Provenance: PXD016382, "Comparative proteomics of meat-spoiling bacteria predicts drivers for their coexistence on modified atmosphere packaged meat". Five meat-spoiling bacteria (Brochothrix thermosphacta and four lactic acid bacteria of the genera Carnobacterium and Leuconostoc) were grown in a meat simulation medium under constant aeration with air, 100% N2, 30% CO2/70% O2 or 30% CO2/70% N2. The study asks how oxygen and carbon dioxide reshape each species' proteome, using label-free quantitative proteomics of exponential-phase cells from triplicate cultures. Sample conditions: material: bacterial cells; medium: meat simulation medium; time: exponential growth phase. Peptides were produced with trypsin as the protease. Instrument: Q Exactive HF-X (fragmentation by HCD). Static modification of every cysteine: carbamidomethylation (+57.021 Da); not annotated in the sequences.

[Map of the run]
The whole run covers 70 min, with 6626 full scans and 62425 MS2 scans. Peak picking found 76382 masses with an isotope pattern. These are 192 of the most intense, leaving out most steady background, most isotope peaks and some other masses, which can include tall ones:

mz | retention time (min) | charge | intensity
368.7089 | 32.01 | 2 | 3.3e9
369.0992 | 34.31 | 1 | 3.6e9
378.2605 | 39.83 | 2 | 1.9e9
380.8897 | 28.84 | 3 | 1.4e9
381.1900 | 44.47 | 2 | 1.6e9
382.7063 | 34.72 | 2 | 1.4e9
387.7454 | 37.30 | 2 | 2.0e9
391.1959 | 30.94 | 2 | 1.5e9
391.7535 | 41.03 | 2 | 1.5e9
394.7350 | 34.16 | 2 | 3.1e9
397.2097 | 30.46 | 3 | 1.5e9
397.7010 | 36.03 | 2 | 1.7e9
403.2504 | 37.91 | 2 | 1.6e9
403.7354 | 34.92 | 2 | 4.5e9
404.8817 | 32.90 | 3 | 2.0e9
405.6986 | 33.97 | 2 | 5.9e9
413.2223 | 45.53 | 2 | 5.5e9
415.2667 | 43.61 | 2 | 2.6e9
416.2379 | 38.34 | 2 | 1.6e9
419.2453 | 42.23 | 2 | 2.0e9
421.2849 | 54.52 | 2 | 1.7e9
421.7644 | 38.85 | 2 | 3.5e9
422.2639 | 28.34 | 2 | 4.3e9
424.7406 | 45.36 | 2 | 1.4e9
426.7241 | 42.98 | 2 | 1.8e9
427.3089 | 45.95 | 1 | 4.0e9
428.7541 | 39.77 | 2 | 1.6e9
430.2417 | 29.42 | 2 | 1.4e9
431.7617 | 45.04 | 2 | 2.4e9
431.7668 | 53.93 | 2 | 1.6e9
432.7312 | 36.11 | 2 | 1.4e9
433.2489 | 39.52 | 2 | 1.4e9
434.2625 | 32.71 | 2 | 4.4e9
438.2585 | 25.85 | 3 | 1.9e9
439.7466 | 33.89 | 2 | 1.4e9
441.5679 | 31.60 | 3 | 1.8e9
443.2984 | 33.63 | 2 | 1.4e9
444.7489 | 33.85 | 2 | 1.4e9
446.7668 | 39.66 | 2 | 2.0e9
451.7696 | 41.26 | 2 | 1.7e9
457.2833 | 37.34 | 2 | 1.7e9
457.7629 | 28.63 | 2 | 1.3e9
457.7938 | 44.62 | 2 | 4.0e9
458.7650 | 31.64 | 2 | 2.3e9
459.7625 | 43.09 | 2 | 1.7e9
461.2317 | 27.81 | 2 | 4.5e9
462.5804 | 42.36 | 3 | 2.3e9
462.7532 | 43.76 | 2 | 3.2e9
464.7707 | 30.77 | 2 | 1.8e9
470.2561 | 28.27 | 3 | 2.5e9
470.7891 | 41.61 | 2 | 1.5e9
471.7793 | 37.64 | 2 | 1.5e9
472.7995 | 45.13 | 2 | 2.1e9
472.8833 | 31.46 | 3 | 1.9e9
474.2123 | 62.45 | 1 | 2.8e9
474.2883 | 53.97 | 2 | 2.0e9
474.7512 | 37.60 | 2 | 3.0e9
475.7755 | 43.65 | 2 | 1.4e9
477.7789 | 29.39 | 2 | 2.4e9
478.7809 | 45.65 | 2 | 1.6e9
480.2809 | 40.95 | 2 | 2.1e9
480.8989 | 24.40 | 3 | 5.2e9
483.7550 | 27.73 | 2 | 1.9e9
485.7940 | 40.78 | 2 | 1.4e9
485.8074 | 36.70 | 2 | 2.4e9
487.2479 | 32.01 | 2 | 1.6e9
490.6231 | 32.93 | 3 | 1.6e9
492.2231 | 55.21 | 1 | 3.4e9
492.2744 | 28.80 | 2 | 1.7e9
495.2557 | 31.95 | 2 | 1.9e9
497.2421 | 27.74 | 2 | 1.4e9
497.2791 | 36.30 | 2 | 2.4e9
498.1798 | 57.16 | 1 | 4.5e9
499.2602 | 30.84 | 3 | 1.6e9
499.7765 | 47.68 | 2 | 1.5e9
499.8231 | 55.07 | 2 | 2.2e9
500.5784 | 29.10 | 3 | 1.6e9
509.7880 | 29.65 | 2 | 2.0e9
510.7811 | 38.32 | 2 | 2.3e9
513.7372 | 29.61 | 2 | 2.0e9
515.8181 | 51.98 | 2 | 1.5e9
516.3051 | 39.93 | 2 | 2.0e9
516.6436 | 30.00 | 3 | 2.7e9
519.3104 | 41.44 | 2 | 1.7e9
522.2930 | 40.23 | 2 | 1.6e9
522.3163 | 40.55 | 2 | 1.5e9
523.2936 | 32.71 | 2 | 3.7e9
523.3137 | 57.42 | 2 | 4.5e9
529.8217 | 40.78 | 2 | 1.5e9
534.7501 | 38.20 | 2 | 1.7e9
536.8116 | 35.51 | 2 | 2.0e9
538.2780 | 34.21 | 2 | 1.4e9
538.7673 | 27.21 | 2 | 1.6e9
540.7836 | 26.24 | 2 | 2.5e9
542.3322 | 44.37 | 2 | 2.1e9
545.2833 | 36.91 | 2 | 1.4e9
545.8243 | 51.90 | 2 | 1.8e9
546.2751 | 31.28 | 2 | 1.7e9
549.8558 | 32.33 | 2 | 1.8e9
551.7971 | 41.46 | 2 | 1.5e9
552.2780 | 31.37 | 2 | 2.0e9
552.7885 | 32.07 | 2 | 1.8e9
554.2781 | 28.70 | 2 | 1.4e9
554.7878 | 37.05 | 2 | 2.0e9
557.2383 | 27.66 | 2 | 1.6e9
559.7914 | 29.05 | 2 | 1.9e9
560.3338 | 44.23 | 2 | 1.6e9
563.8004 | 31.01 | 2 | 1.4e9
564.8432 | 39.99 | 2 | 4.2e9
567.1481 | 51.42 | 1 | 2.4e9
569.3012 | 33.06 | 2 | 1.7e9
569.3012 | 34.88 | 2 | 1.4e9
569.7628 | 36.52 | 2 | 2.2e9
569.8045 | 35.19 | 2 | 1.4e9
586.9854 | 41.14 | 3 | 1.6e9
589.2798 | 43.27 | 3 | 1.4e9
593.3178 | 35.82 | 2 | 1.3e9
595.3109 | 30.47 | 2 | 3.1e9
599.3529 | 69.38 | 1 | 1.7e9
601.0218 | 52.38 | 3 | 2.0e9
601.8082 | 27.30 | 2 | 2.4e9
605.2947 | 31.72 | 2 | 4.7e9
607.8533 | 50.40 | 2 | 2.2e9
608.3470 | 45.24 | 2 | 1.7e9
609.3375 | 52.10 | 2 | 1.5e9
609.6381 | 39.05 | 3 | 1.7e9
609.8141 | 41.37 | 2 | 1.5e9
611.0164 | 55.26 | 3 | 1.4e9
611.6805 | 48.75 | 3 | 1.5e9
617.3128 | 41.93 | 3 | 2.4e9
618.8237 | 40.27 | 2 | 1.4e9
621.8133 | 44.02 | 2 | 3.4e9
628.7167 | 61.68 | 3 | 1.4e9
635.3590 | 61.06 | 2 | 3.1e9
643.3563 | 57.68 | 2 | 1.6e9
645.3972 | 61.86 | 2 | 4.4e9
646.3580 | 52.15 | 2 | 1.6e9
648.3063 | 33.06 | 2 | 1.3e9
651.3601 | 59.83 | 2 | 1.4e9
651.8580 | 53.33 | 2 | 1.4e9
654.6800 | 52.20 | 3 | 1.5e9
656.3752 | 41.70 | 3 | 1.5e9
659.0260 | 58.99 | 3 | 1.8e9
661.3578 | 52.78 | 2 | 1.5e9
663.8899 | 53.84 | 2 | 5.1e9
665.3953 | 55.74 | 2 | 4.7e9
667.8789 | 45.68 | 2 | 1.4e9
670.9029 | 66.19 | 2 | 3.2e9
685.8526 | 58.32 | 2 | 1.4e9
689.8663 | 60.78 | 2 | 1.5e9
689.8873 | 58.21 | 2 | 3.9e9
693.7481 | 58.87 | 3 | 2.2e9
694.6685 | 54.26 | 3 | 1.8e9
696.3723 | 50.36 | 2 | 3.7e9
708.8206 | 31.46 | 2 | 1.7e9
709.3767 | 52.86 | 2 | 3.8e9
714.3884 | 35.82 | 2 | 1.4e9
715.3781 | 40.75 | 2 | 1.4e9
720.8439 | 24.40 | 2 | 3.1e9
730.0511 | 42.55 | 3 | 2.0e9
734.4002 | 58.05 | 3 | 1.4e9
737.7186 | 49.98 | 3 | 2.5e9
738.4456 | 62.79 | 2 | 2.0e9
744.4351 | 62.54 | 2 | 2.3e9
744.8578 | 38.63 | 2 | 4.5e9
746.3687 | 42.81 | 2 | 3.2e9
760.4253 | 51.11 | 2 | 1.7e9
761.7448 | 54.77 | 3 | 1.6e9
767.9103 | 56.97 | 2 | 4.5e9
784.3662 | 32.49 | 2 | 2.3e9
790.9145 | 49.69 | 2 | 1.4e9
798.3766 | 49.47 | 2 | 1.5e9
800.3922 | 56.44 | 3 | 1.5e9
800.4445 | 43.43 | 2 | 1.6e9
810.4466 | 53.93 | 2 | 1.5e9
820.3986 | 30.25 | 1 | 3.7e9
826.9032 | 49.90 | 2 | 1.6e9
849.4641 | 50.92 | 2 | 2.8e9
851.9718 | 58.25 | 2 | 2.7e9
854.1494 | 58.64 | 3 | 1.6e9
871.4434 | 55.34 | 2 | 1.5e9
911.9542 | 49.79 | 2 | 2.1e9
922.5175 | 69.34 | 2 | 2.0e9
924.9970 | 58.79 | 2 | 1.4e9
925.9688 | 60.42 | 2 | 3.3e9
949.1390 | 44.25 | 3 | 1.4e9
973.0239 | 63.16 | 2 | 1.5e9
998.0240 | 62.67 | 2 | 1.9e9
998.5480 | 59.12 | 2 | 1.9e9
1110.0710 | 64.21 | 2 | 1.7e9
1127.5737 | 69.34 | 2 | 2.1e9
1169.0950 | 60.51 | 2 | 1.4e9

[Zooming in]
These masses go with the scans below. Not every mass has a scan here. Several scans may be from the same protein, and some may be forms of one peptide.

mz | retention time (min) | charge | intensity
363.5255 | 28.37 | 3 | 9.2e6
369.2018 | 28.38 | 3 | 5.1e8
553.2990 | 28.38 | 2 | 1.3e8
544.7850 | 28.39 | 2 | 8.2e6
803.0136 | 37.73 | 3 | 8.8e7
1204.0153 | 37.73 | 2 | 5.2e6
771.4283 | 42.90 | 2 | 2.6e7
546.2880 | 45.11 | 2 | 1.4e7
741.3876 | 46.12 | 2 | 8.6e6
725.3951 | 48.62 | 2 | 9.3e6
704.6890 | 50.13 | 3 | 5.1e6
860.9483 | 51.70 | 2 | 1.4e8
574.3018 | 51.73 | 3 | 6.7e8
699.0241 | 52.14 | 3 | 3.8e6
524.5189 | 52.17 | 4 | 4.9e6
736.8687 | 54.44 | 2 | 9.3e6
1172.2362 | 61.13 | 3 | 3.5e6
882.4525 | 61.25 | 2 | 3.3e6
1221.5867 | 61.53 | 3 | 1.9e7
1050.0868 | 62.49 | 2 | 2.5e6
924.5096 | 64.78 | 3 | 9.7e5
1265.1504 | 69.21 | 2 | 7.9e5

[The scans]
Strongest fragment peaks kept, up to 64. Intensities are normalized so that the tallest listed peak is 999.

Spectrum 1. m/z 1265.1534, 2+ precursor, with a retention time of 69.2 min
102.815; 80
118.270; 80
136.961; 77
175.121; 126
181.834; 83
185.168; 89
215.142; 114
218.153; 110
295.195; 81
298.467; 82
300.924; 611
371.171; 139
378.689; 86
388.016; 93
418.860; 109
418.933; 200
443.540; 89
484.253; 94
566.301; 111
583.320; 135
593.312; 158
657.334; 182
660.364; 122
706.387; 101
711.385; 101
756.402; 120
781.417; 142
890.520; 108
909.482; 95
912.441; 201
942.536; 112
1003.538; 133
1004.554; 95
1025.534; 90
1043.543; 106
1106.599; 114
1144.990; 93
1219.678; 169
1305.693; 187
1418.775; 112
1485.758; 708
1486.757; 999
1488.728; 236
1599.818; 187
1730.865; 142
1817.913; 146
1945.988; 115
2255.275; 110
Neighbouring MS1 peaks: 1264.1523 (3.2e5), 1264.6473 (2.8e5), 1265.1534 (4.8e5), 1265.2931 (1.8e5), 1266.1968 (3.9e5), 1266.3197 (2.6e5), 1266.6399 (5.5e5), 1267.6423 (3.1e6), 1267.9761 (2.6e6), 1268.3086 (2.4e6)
Fragment annotation: {"175.121": "y1 +R", "781.417": "y7", "1485.758": "y13", "1945.988": "y17", "371.171": "b4", "484.253": "b5 +I", "583.320": "b6 +V", "1043.543": "b10", "706.387": "y6-H2O", "566.301": "b6-NH3", "912.441": "b9-H2O", "1025.534": "b10-H2O", "1486.757": "y13 M+1"}
Proposed sequence: GNAQIVQ[Deamidated]SMIPLSEMFGYATTLR isolated at M+1 - uncertain; GNAQIVQSMIPLSEMFGYATTLR isolated at M+2 - uncertain

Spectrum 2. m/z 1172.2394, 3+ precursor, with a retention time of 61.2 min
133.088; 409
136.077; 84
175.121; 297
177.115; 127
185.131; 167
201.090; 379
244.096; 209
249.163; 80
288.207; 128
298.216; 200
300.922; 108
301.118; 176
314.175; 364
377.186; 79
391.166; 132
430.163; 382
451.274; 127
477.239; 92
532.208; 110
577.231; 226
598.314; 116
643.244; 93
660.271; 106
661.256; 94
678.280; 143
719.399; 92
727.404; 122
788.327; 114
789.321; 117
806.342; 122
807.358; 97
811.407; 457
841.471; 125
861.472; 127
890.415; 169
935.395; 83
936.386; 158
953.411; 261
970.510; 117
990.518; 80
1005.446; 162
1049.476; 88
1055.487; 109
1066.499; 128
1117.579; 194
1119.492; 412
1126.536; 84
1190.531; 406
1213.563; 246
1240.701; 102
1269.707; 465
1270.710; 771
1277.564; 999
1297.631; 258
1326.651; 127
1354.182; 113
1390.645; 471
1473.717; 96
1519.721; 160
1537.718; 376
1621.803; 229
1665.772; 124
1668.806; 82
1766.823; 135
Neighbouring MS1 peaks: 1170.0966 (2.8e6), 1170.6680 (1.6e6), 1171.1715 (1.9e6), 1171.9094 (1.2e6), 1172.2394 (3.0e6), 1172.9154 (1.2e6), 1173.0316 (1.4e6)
Fragment annotation: {"719.399": "y5", "861.472": "y7 +AA", "990.518": "y8 +E", "1621.803": "y13", "811.407": "y13++", "1297.631": "y22++", "1354.182": "y23++ +L", "201.090": "b2 +AE", "314.175": "b3 +I", "477.239": "b4 +Y", "807.358": "b7 +TND", "136.077": "Y immonium"}
Proposed sequence: AEIYTNDLGTDIQETDIPEEYLEAATEWRK isolated at M+1 - probable

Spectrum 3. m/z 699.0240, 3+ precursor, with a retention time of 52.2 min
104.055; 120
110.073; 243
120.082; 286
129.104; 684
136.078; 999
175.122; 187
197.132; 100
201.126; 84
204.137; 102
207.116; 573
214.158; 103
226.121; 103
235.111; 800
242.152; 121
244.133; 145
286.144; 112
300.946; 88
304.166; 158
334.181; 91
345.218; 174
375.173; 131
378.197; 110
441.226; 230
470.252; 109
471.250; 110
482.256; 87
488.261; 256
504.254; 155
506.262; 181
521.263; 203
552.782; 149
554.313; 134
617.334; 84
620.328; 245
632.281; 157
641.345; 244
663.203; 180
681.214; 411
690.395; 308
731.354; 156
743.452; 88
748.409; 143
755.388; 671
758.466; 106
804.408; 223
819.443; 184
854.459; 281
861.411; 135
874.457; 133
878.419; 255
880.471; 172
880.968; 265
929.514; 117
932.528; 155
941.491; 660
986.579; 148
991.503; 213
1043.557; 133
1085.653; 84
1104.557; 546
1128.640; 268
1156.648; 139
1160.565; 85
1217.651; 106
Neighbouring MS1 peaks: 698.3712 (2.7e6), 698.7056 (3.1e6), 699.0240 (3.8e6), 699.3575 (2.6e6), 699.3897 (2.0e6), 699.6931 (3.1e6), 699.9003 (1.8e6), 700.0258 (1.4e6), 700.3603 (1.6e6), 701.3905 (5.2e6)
Fragment annotation: {"175.122": "y1 +R", "304.166": "y2 +E", "441.226": "y3 +H", "554.313": "y4 +L", "641.345": "y5 +S", "755.388": "y6 +N", "378.197": "y6++", "854.459": "y7 +V", "941.491": "y8 +S", "471.250": "y8++", "1104.557": "y9 +Y", "552.782": "y9++", "1217.651": "y10 +L", "804.408": "y14++", "375.173": "b3 +MDK", "488.261": "b4 +I", "731.354": "b7 +GAD", "878.419": "b8 +F", "991.503": "b9 +L", "470.252": "b4-H2O", "201.126": "internal SL", "244.133": "internal DK", "104.055": "M immonium", "110.073": "H immonium", "120.082": "F immonium", "136.078": "Y immonium"}
Proposed sequence: MDKIGADFLYSVNSLHER - secure
Probably mixed in: QLLNGEEALALAR, charge 2, m/z 699.40; its peaks: b2 242.152, y7 743.452, y9 929.514, y10 1043.557, y11 1156.648

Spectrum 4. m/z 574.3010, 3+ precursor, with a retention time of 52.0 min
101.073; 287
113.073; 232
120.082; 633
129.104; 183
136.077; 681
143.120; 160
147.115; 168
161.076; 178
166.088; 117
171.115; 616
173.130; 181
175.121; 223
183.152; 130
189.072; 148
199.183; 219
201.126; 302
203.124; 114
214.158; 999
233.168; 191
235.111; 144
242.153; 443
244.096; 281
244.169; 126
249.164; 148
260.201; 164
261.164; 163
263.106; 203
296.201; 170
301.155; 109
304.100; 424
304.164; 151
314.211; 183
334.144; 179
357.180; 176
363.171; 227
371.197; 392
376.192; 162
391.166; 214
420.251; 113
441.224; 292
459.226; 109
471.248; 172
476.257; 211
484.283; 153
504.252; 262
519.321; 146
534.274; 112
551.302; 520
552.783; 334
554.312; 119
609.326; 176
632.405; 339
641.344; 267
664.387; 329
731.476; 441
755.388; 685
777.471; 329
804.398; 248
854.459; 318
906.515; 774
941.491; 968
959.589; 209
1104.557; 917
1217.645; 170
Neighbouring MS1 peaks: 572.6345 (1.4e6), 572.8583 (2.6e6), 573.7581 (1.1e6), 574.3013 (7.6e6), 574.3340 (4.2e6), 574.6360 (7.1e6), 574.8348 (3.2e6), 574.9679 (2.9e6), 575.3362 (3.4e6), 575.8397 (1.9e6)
Against scan 3, this peptide measures about 374.17 Da lighter. Recurring here: that scan's y6, y7, y8, y8++, y9, y9++, y10 and y14++. Moved by the same mass: scan 3's b7 to 357.180 (b4 here), b8 to 504.252 (b5 here).
Fragment annotation: {"175.121": "y1 +R", "304.164": "y2 +E", "441.224": "y3 +H", "554.312": "y4 +L", "641.344": "y5 +S", "755.388": "y6 +N", "854.459": "y7 +V", "941.491": "y8 +S", "471.248": "y8++", "1104.557": "y9 +Y", "552.783": "y9++", "1217.645": "y10 +L", "609.326": "y10++", "804.398": "y14++", "171.115": "b2 +IG", "242.153": "b3 +A", "357.180": "b4 +D", "504.252": "b5 +F", "143.120": "a2", "214.158": "a3", "476.257": "a5", "173.130": "internal SL-CO", "201.126": "internal SL", "233.168": "internal FL-CO", "235.111": "internal DF-CO", "244.096": "internal GAD", "261.164": "internal FL", "263.106": "internal DF", "301.155": "internal SVN", "334.144": "internal ADF", "376.192": "internal DFL", "391.166": "internal GADF", "120.082": "F immonium", "136.077": "Y immonium"}
Proposed sequence: IGADFLYSVNSLHER - secure
Probably mixed in: GMDIVIVTTAK, charge 2, m/z 574.33; its peaks: y1 147.115, b2 189.072, b3 304.100, y4 420.251, y5 519.321, y6 632.405, y7 731.476, y9 959.589

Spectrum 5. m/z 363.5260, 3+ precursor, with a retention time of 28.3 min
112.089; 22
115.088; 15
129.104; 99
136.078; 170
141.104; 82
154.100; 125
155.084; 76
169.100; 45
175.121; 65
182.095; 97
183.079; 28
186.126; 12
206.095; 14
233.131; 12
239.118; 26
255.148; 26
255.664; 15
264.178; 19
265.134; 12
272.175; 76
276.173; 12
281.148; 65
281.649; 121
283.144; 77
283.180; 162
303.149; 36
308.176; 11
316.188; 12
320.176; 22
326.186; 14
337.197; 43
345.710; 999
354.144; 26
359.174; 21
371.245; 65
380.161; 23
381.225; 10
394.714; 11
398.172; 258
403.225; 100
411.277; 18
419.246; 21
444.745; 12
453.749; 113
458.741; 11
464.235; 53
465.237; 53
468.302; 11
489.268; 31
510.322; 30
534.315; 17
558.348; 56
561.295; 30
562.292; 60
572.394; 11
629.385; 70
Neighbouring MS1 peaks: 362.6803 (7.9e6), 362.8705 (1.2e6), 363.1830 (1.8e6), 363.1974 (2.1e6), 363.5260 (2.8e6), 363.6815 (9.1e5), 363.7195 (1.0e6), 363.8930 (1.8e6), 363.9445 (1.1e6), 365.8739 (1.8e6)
Fragment annotation: {"175.121": "y1 +R", "272.175": "y2 +P", "371.245": "y3 +V", "186.126": "y3++", "264.178": "y4++ +R", "345.710": "y5++ +Y", "403.225": "y6++ +D", "453.749": "y7++ +T", "489.268": "y8++ +A", "183.079": "b2 +[Gln->pyro-Glu]-QA", "255.148": "y2-NH3", "510.322": "y4-NH3", "255.664": "y4-NH3++", "337.197": "y5-NH3++", "394.714": "y6-NH3++", "444.745": "y7-H2O++", "155.084": "a2", "320.176": "internal YR", "419.246": "internal YRV", "112.089": "R-NH3 immonium", "136.078": "Y immonium"}
Proposed sequence: [Gln->pyro-Glu]-QATDYRVPR - secure

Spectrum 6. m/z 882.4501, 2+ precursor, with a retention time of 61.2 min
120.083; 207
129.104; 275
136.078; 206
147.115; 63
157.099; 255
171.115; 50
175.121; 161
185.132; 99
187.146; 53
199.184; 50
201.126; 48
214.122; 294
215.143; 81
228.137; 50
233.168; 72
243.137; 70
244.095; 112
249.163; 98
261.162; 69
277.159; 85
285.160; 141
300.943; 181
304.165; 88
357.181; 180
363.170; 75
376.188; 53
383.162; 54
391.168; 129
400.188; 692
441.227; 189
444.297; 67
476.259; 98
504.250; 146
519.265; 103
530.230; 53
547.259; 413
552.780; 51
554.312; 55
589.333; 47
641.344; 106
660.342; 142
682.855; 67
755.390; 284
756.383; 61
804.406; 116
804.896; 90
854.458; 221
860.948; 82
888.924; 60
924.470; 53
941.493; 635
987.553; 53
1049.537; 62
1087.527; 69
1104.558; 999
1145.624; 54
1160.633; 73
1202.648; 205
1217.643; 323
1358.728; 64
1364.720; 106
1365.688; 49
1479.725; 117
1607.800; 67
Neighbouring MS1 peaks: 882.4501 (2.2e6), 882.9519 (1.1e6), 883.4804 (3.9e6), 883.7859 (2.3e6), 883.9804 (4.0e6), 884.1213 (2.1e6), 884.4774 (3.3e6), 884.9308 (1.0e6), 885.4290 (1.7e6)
Compared with scan 4, the neutral mass is about 43.00 Da heavier. Shared peaks include that scan's y5, y6, y7, y8, y9, y9++, y10 and y14++. Shifted by that mass: that scan's b2 to 214.122, b3 to 285.160, b4 to 400.188, b5 to 547.259.
Fragment annotation: {"175.121": "y1 +R", "304.165": "y2 +E", "441.227": "y3 +H", "554.312": "y4 +L", "641.344": "y5 +S", "755.390": "y6 +N", "854.458": "y7 +V", "941.493": "y8 +S", "1104.558": "y9 +Y", "552.780": "y9++", "1217.643": "y10 +L", "1364.720": "y11 +F", "682.855": "y11++", "1607.800": "y14 +GAD", "804.406": "y14++", "157.099": "b1 +[Carbamyl]-I", "214.122": "b2 +G", "285.160": "b3 +A", "400.188": "b4 +D", "547.259": "b5 +F", "660.342": "b6 +L", "924.470": "y8-NH3", "1087.527": "y9-NH3", "129.104": "a1", "519.265": "a5", "201.126": "internal SL", "233.168": "internal FL-CO", "244.095": "internal GAD", "249.163": "internal LY-CO", "261.162": "internal FL", "277.159": "internal LY", "391.168": "internal GADF", "120.083": "F immonium", "136.078": "Y immonium"}
Proposed sequence: [Carbamyl]-IGADFLYSVNSLHER - probable

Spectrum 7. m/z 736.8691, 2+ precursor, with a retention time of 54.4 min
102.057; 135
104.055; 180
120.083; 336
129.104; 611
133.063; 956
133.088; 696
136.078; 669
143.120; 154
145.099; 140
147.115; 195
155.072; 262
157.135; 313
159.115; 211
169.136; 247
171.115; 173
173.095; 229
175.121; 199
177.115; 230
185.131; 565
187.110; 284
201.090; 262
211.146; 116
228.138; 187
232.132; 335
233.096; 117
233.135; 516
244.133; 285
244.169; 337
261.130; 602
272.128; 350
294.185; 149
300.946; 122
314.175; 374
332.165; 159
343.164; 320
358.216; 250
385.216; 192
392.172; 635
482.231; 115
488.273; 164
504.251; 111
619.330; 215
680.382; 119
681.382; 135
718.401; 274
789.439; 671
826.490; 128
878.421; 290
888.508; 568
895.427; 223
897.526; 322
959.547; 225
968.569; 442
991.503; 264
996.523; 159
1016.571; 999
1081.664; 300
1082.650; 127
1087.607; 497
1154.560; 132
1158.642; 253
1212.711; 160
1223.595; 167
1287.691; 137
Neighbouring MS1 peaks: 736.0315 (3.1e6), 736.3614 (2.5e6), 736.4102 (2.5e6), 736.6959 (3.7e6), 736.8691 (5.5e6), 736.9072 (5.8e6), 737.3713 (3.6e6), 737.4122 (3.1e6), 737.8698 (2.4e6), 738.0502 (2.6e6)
Relative to scan 3, this peptide measures about 622.33 Da lighter. The peaks in common include that scan's b8 and b9. Moved by the same mass: that scan's y6 to 133.063 (y1 here), y7 to 232.132 (y2 here), y9 to 482.231 (y4 here).
Fragment annotation: {"133.063": "y1 +N", "232.132": "y2 +V", "482.231": "y4 +YS", "878.421": "b8", "991.503": "b9 +L", "1154.560": "b10 +Y", "1223.595": "b11-H2O", "104.055": "M immonium", "120.083": "F immonium", "136.078": "Y immonium"}
Proposed sequence: MDKIGADFLYSVN - favoured

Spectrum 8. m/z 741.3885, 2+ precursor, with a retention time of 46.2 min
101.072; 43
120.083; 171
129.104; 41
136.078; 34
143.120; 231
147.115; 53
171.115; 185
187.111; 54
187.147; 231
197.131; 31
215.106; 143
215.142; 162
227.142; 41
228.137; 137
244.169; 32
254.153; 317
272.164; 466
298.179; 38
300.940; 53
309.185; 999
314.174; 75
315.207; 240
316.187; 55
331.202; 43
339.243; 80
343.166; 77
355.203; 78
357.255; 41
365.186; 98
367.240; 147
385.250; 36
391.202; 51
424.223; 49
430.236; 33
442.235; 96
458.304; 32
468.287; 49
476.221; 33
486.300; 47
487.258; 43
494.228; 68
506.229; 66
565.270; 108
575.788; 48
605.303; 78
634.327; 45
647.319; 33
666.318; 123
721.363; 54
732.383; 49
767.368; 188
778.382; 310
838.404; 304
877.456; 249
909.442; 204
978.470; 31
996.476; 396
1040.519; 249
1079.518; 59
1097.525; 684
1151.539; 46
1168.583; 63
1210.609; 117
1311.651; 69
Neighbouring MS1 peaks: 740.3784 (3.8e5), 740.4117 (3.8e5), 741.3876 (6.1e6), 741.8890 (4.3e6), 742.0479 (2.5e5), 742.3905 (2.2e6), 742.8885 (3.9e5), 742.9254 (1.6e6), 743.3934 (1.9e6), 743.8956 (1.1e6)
Fragment annotation: {"147.115": "y1 +K", "365.186": "y2 +W[Dioxidation]", "494.228": "y3 +E", "565.270": "y4 +A", "666.318": "y5 +T", "767.368": "y6 +T", "838.404": "y7 +A", "909.442": "y8 +A", "996.476": "y9 +S", "1097.525": "y10 +T", "1210.609": "y11 +I", "1311.651": "y12 +T", "171.115": "b2 +GI", "272.164": "b3 +T", "385.250": "b4 +I", "486.300": "b5 +T", "129.104": "y1-H2O", "476.221": "y3-H2O", "978.470": "y9-H2O", "1079.518": "y10-H2O", "254.153": "b3-H2O", "367.240": "b4-H2O", "468.287": "b5-H2O", "143.120": "a2", "244.169": "a3", "357.255": "a4", "458.304": "a5", "732.383": "parent-H2O++", "187.147": "internal IT-CO", "197.131": "internal IT-H2O", "215.142": "internal IT"}
Proposed sequence: GITITSAATTAEW[Dioxidation]K - probable

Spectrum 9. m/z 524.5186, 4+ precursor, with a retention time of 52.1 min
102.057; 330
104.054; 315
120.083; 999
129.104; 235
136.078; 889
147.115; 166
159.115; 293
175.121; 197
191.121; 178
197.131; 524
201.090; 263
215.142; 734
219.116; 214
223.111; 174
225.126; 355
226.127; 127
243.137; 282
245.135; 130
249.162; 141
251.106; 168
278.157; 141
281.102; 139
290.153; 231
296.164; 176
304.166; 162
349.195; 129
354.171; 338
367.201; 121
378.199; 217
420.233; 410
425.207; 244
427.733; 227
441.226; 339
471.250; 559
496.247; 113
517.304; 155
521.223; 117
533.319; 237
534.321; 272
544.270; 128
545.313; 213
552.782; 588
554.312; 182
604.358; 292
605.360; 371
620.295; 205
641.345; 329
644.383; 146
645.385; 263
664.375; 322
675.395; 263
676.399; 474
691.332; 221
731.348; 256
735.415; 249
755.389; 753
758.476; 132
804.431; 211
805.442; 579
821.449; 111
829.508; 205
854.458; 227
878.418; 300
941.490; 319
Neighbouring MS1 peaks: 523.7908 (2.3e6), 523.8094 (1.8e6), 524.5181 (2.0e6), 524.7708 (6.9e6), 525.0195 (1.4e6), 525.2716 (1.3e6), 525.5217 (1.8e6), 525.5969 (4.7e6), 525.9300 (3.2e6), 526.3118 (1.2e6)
Same neutral mass as scan 3, in a different charge state and at about the same time. Shared peaks include scan 3's y4, y5, y6, y6++, y7, y8, y8++ and y9++.
Fragment annotation: {"175.121": "y1 +R", "304.166": "y2 +E", "441.226": "y3 +H", "554.312": "y4 +L", "641.345": "y5 +S", "755.389": "y6 +N", "378.199": "y6++", "854.458": "y7 +V", "427.733": "y7++", "941.490": "y8 +S", "471.250": "y8++", "552.782": "y9++ +Y", "731.348": "b7", "878.418": "b8 +F", "544.270": "y9-NH3++", "102.057": "E immonium", "104.054": "M immonium", "120.083": "F immonium", "136.078": "Y immonium"}
Proposed sequence: MDKIGADFLYSVNSLHER - secure

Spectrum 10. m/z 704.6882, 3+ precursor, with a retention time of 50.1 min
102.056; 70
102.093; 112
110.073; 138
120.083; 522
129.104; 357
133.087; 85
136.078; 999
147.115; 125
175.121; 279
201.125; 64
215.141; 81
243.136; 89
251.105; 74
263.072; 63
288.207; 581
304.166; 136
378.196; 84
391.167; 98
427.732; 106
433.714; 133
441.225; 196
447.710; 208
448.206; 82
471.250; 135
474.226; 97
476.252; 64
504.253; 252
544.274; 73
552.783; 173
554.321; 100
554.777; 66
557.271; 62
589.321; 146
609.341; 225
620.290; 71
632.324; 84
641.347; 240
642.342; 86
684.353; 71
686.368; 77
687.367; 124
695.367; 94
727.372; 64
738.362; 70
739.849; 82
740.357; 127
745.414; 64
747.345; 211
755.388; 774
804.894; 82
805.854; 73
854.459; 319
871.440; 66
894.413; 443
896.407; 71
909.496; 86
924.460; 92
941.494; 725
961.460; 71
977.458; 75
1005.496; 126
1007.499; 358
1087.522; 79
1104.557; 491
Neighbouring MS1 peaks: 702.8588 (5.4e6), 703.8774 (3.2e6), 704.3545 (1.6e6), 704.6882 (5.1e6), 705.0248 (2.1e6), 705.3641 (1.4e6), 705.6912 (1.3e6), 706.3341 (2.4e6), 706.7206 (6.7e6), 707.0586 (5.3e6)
Fragment annotation: {"175.121": "y1 +R", "304.166": "y2 +E", "441.225": "y3 +H", "641.347": "y5 +SL", "755.388": "y6 +N", "378.196": "y6++", "854.459": "y7 +V", "427.732": "y7++", "941.494": "y8 +S", "471.250": "y8++", "1104.557": "y9 +Y", "552.783": "y9++", "263.072": "b2 +M[Oxidation]D", "391.167": "b3 +K", "504.253": "b4 +I", "747.345": "b7 +GAD", "894.413": "b8 +F", "447.710": "b8++", "1007.499": "b9 +L", "738.362": "y6-NH3", "924.460": "y8-NH3", "1087.522": "y9-NH3", "544.274": "y9-NH3++", "201.125": "internal SL", "251.105": "internal YS", "102.056": "E immonium", "110.073": "H immonium", "120.083": "F immonium", "136.078": "Y immonium"}
Proposed sequence: M[Oxidation]DKIGADFLYSVNSLHER isolated at M+1 - secure

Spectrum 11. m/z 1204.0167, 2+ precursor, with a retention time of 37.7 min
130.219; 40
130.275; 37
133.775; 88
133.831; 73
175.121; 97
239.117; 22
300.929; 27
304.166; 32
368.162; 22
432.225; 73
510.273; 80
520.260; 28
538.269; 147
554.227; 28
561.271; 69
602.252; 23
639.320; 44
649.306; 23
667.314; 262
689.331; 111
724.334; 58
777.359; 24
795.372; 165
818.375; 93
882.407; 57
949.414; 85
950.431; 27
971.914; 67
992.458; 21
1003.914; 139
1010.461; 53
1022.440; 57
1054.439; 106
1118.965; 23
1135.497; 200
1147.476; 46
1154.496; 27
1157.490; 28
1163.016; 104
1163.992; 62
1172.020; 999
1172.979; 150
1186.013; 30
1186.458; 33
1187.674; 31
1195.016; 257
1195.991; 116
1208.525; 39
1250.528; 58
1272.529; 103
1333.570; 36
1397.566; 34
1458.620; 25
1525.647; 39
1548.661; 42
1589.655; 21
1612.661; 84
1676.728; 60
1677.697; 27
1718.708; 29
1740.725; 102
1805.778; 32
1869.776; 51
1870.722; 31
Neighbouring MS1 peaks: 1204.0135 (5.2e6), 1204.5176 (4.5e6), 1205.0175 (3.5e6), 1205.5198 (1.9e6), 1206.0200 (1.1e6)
Fragment annotation: {"175.121": "y1 +R", "304.166": "y2 +E", "432.225": "y3 +Q", "561.271": "y4 +E", "689.331": "y5 +Q", "818.375": "y6 +E", "949.414": "y7 +M", "1135.497": "y8 +W", "1250.528": "y9 +D", "1397.566": "y10 +M[Oxidation]", "1612.661": "y12 +SQ", "1740.725": "y14 +GA", "1869.776": "y15 +E", "1003.914": "y16++ +H", "1054.439": "y17++ +T", "1118.965": "y18++ +E", "1147.476": "y19++ +G", "538.269": "b5", "667.314": "b6 +E", "724.334": "b7 +G", "795.372": "b8 +A", "882.407": "b9 +S", "1010.461": "b10 +Q", "1272.529": "b12 +M[Oxidation]D", "1458.620": "b13 +W", "1589.655": "b14 +M", "1718.708": "b15 +E", "1333.570": "y10-CH4SO", "1548.661": "y12-CH4SO", "1676.728": "y14-CH4SO", "971.914": "y16-CH4SO++", "1022.440": "y17-CH4SO++", "520.260": "b5-H2O", "649.306": "b6-H2O", "777.359": "b8-H2O", "992.458": "b10-H2O", "510.273": "a5", "639.320": "a6", "1172.020": "parent-CH4SO++", "1195.016": "parent-H2O++", "239.117": "internal TH", "368.162": "internal ETH"}
Proposed sequence: IGETHEGASQM[Oxidation]DWMEQEQER - secure

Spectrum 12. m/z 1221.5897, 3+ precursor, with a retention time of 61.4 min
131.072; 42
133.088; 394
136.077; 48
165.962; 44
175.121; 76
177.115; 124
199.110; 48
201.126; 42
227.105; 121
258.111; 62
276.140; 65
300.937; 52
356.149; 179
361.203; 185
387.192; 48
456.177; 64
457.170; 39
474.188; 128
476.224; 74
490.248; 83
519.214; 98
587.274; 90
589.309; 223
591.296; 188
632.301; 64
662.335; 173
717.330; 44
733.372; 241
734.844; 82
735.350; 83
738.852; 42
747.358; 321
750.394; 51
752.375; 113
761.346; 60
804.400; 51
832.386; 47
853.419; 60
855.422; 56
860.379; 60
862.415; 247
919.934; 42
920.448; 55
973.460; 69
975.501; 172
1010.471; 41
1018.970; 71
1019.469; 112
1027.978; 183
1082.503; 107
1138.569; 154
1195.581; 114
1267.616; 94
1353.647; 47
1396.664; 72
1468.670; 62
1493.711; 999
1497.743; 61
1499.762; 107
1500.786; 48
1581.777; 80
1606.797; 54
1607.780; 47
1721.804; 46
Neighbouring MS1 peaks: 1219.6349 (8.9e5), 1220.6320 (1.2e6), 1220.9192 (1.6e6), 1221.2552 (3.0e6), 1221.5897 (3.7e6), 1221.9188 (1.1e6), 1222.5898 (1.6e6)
Fragment annotation: {"175.121": "y1 +R", "361.203": "y2 +W", "490.248": "y3 +E", "591.296": "y4 +T", "662.335": "y5 +A", "733.372": "y6 +A", "862.415": "y7 +E", "975.501": "y8 +L", "1138.569": "y9 +Y", "1267.616": "y10 +E", "1396.664": "y11 +E", "1493.711": "y12 +P", "747.358": "y12++", "1606.797": "y13 +I", "276.140": "b2 +M[Oxidation]K", "476.224": "b4 +AE", "589.309": "b5 +I", "752.375": "b6 +Y", "853.419": "b7 +T", "1082.503": "b9 +ND", "1195.581": "b10 +L", "1353.647": "b12 +GT", "1468.670": "b13 +D", "734.844": "b13++", "1581.777": "b14 +I", "855.422": "b15++ +Q", "919.934": "b16++ +E", "1027.978": "b18++ +TD", "738.852": "y12-NH3++", "735.350": "b6-NH3", "1018.970": "b18-H2O++", "1019.469": "b18-NH3++", "199.110": "internal PE-CO", "227.105": "internal PE", "258.111": "internal QE", "356.149": "internal PEE", "387.192": "internal DLGT", "474.188": "internal QETD", "519.214": "internal PEEY", "632.301": "internal PEEYL", "761.346": "internal PEEYLE", "136.077": "Y immonium"}
Proposed sequence: M[Oxidation]KAEIYTNDLGTDIQETDIPEEYLEAATEWR isolated at M+2 - secure

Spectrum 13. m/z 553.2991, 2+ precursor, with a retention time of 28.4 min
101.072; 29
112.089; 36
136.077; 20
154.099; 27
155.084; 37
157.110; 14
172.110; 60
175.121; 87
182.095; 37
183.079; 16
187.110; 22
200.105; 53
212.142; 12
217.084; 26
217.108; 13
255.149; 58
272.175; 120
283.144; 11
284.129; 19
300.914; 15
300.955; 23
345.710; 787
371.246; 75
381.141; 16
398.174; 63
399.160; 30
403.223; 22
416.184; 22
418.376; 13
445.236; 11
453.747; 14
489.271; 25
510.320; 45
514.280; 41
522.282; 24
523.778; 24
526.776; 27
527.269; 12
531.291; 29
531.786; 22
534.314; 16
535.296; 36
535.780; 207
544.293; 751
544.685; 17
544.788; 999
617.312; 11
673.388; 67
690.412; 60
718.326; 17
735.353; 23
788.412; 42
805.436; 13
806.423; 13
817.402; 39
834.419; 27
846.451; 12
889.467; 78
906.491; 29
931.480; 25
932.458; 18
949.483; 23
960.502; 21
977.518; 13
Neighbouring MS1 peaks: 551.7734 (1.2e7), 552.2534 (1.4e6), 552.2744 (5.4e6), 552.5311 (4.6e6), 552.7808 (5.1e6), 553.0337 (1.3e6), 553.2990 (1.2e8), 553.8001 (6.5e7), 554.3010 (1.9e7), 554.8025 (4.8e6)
Compared with scan 5, the neutral mass is about 17.03 Da heavier. Recurring here: that scan's y1, y2, y3, y5++, y6++, y7++ and y8++. Moved by the same mass: scan 5's b2 to 200.105.
Fragment annotation: {"175.121": "y1 +R", "272.175": "y2 +P", "371.246": "y3 +V", "690.412": "y5 +YR", "345.710": "y5++", "805.436": "y6 +D", "403.223": "y6++", "906.491": "y7 +T", "453.747": "y7++", "977.518": "y8 +A", "489.271": "y8++", "200.105": "b2 +QA", "416.184": "b4 +TD", "735.353": "b6 +YR", "834.419": "b7 +V", "931.480": "b8 +P", "157.110": "y1-H2O", "255.149": "y2-NH3", "510.320": "y4-NH3", "673.388": "y5-NH3", "788.412": "y6-NH3", "889.467": "y7-NH3", "445.236": "y7-NH3++", "960.502": "y8-NH3", "182.095": "b2-H2O", "183.079": "b2-NH3", "283.144": "b3-H2O", "284.129": "b3-NH3", "398.174": "b4-H2O", "399.160": "b4-NH3", "718.326": "b6-NH3", "817.402": "b7-NH3", "101.072": "a1", "172.110": "a2", "806.423": "a7", "544.293": "parent-H2O++", "544.788": "parent-NH3++", "217.084": "internal TD", "112.089": "R-NH3 immonium", "136.077": "Y immonium"}
Proposed sequence: QATDYRVPR - secure

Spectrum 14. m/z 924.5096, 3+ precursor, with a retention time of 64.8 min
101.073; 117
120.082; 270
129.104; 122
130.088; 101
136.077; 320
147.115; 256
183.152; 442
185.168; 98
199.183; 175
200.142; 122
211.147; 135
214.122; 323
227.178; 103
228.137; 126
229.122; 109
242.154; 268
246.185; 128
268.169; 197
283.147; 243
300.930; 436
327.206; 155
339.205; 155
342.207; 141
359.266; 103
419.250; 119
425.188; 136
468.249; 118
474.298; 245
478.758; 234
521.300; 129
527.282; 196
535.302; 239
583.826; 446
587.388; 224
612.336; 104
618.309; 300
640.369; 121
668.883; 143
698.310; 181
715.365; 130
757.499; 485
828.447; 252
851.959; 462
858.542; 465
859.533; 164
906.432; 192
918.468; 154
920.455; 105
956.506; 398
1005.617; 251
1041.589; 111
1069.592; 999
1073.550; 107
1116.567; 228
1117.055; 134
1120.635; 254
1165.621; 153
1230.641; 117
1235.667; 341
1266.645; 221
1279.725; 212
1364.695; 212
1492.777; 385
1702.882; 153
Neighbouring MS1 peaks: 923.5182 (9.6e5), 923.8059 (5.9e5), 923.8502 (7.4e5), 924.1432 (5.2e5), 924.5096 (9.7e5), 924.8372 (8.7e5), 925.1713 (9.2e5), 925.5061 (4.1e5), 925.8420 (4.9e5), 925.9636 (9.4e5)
Fragment annotation: {"147.115": "y1 +K", "246.185": "y2 +V", "359.266": "y3 +L", "474.298": "y4 +D", "587.388": "y5 +I", "757.499": "y7 +GI", "858.542": "y8 +T", "1005.617": "y9 +F", "1120.635": "y10 +D", "1235.667": "y11 +D", "1364.695": "y12 +E", "1492.777": "y14 +GA", "851.959": "y16++ +PI", "242.154": "b2 +LQ", "618.309": "b6", "715.365": "b7 +P", "828.447": "b8 +I", "956.506": "b9 +Q", "478.758": "b9++", "1069.592": "b10 +L", "535.302": "b10++", "583.826": "b11++ +P", "1279.725": "b12 +I", "640.369": "b12++", "668.883": "b13++ +G", "129.104": "y1-H2O", "130.088": "y1-NH3", "183.152": "internal PI-CO", "199.183": "internal II-CO", "211.147": "internal PI", "227.178": "internal II", "229.122": "internal ID", "268.169": "internal PIG", "339.205": "internal PIQ", "342.207": "internal IID", "468.249": "internal PIGAE", "101.073": "Q immonium", "120.082": "F immonium"}
Proposed sequence: LQAN[Ammonia-loss]AHPIQLPIGAEDDFTGIIDLVK - favoured

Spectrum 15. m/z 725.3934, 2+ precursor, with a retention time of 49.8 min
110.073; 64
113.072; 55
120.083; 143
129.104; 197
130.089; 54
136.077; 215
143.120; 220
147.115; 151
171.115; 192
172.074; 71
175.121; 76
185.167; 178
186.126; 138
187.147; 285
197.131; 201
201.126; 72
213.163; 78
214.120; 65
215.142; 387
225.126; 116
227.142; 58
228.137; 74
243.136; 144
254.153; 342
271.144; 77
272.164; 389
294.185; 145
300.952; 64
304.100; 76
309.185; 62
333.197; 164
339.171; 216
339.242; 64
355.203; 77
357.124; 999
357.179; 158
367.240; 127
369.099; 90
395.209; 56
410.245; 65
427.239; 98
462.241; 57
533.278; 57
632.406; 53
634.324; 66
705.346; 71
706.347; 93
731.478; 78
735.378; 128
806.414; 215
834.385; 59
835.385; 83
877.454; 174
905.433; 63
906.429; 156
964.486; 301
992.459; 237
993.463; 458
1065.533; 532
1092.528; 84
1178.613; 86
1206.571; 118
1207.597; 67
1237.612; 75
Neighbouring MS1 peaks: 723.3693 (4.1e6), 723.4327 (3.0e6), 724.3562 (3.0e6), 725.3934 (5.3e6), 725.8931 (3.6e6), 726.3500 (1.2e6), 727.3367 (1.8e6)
Against scan 8, the neutral mass is about 31.99 Da lighter. The peaks in common include that scan's b2, b3 and y1. Shifted by that mass: that scan's y2 to 333.197, y3 to 462.241, y4 to 533.278, y5 to 634.324, y6 to 735.378.
Fragment annotation: {"147.115": "y1 +K", "333.197": "y2 +W", "462.241": "y3 +E", "533.278": "y4 +A", "634.324": "y5 +T", "735.378": "y6 +T", "806.414": "y7 +A", "877.454": "y8 +A", "964.486": "y9 +S", "1065.533": "y10 +T", "1178.613": "y11 +I", "171.115": "b2 +GI", "272.164": "b3 +T", "129.104": "y1-H2O", "130.089": "y1-NH3", "254.153": "b3-H2O", "367.240": "b4-H2O", "143.120": "a2"}
Proposed sequence: GITITSAATTAEWK - secure

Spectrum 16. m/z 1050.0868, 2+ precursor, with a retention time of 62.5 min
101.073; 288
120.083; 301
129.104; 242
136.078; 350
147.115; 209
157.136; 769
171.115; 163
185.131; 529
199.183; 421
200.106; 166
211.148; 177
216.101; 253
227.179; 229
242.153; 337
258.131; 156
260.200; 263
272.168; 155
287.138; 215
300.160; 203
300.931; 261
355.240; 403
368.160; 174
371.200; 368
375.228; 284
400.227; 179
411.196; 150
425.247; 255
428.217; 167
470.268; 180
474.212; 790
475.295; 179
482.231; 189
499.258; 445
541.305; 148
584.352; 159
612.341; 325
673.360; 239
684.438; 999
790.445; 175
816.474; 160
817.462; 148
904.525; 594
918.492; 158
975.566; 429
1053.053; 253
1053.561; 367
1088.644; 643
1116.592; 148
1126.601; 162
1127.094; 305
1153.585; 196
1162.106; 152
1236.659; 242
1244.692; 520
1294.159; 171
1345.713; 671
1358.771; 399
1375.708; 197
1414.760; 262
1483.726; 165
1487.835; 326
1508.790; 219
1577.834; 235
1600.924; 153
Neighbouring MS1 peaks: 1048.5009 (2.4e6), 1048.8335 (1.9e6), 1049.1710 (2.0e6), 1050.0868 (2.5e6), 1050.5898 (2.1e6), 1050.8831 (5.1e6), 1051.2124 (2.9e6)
Fragment annotation: {"147.115": "y1 +K", "260.200": "y2 +I", "375.228": "y3 +D", "684.438": "y6 +PLV", "904.525": "y8 +GY", "975.566": "y9 +A", "1088.644": "y10 +L", "1358.771": "y13 +NGV", "1487.835": "y14 +E", "1600.924": "y15 +L", "242.153": "b3 +AGL", "371.200": "b4 +E", "428.217": "b5 +G", "499.258": "b6 +A", "612.341": "b7 +L", "129.104": "y1-H2O", "101.073": "a2", "400.227": "a5", "584.352": "a7", "300.160": "internal GLE", "425.247": "internal PLVD", "136.078": "Y immonium"}
Proposed sequence: AGLEGALENGVLAGYPLVDIK - secure

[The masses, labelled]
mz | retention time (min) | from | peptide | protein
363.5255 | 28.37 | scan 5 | [Gln->pyro-Glu]-QATDYRVPR | fusA
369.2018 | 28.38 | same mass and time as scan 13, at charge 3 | QATDYRVPR | fusA
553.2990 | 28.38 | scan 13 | QATDYRVPR | fusA
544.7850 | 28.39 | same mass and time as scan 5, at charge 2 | [Gln->pyro-Glu]-QATDYRVPR | fusA
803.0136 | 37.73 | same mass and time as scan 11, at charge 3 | IGETHEGASQM[Oxidation]DWMEQEQER | fusA
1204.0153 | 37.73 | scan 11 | IGETHEGASQM[Oxidation]DWMEQEQER | fusA
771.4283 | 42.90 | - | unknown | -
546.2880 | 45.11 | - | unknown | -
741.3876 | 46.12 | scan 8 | GITITSAATTAEW[Dioxidation]K | fusA
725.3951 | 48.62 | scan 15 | GITITSAATTAEWK | fusA
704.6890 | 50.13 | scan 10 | M[Oxidation]DKIGADFLYSVNSLHER isolated at M+1 | fusA
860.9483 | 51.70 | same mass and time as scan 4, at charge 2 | IGADFLYSVNSLHER | fusA
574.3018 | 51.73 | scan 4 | IGADFLYSVNSLHER | fusA
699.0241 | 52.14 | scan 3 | MDKIGADFLYSVNSLHER | fusA
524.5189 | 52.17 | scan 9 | MDKIGADFLYSVNSLHER | fusA
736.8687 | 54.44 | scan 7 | MDKIGADFLYSVN (uncertain) | fusA, if the peptide is right
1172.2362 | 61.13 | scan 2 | AEIYTNDLGTDIQETDIPEEYLEAATEWRK isolated at M+1 | fusA
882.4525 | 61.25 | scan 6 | [Carbamyl]-IGADFLYSVNSLHER | fusA
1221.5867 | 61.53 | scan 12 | M[Oxidation]KAEIYTNDLGTDIQETDIPEEYLEAATEWR isolated at M+2 | fusA
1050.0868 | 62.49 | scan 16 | AGLEGALENGVLAGYPLVDIK | a variant or close relative of fusA
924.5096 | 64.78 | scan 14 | LQAN[Ammonia-loss]AHPIQLPIGAEDDFTGIIDLVK (uncertain) | fusA, if the peptide is right
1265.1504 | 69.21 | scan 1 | GNAQIVQ[Deamidated]SMIPLSEMFGYATTLR isolated at M+1 (uncertain) | a variant or close relative of fusA

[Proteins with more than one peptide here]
- Scans 1, 2, 3, 4, 5, 6, 8, 9, 10, 11, 12, 13, 15 and 16: 9 peptides of Elongation factor G (fusA, A0AAW9K0S9) or of its close relatives. Scans 7 and 14 may belong here too.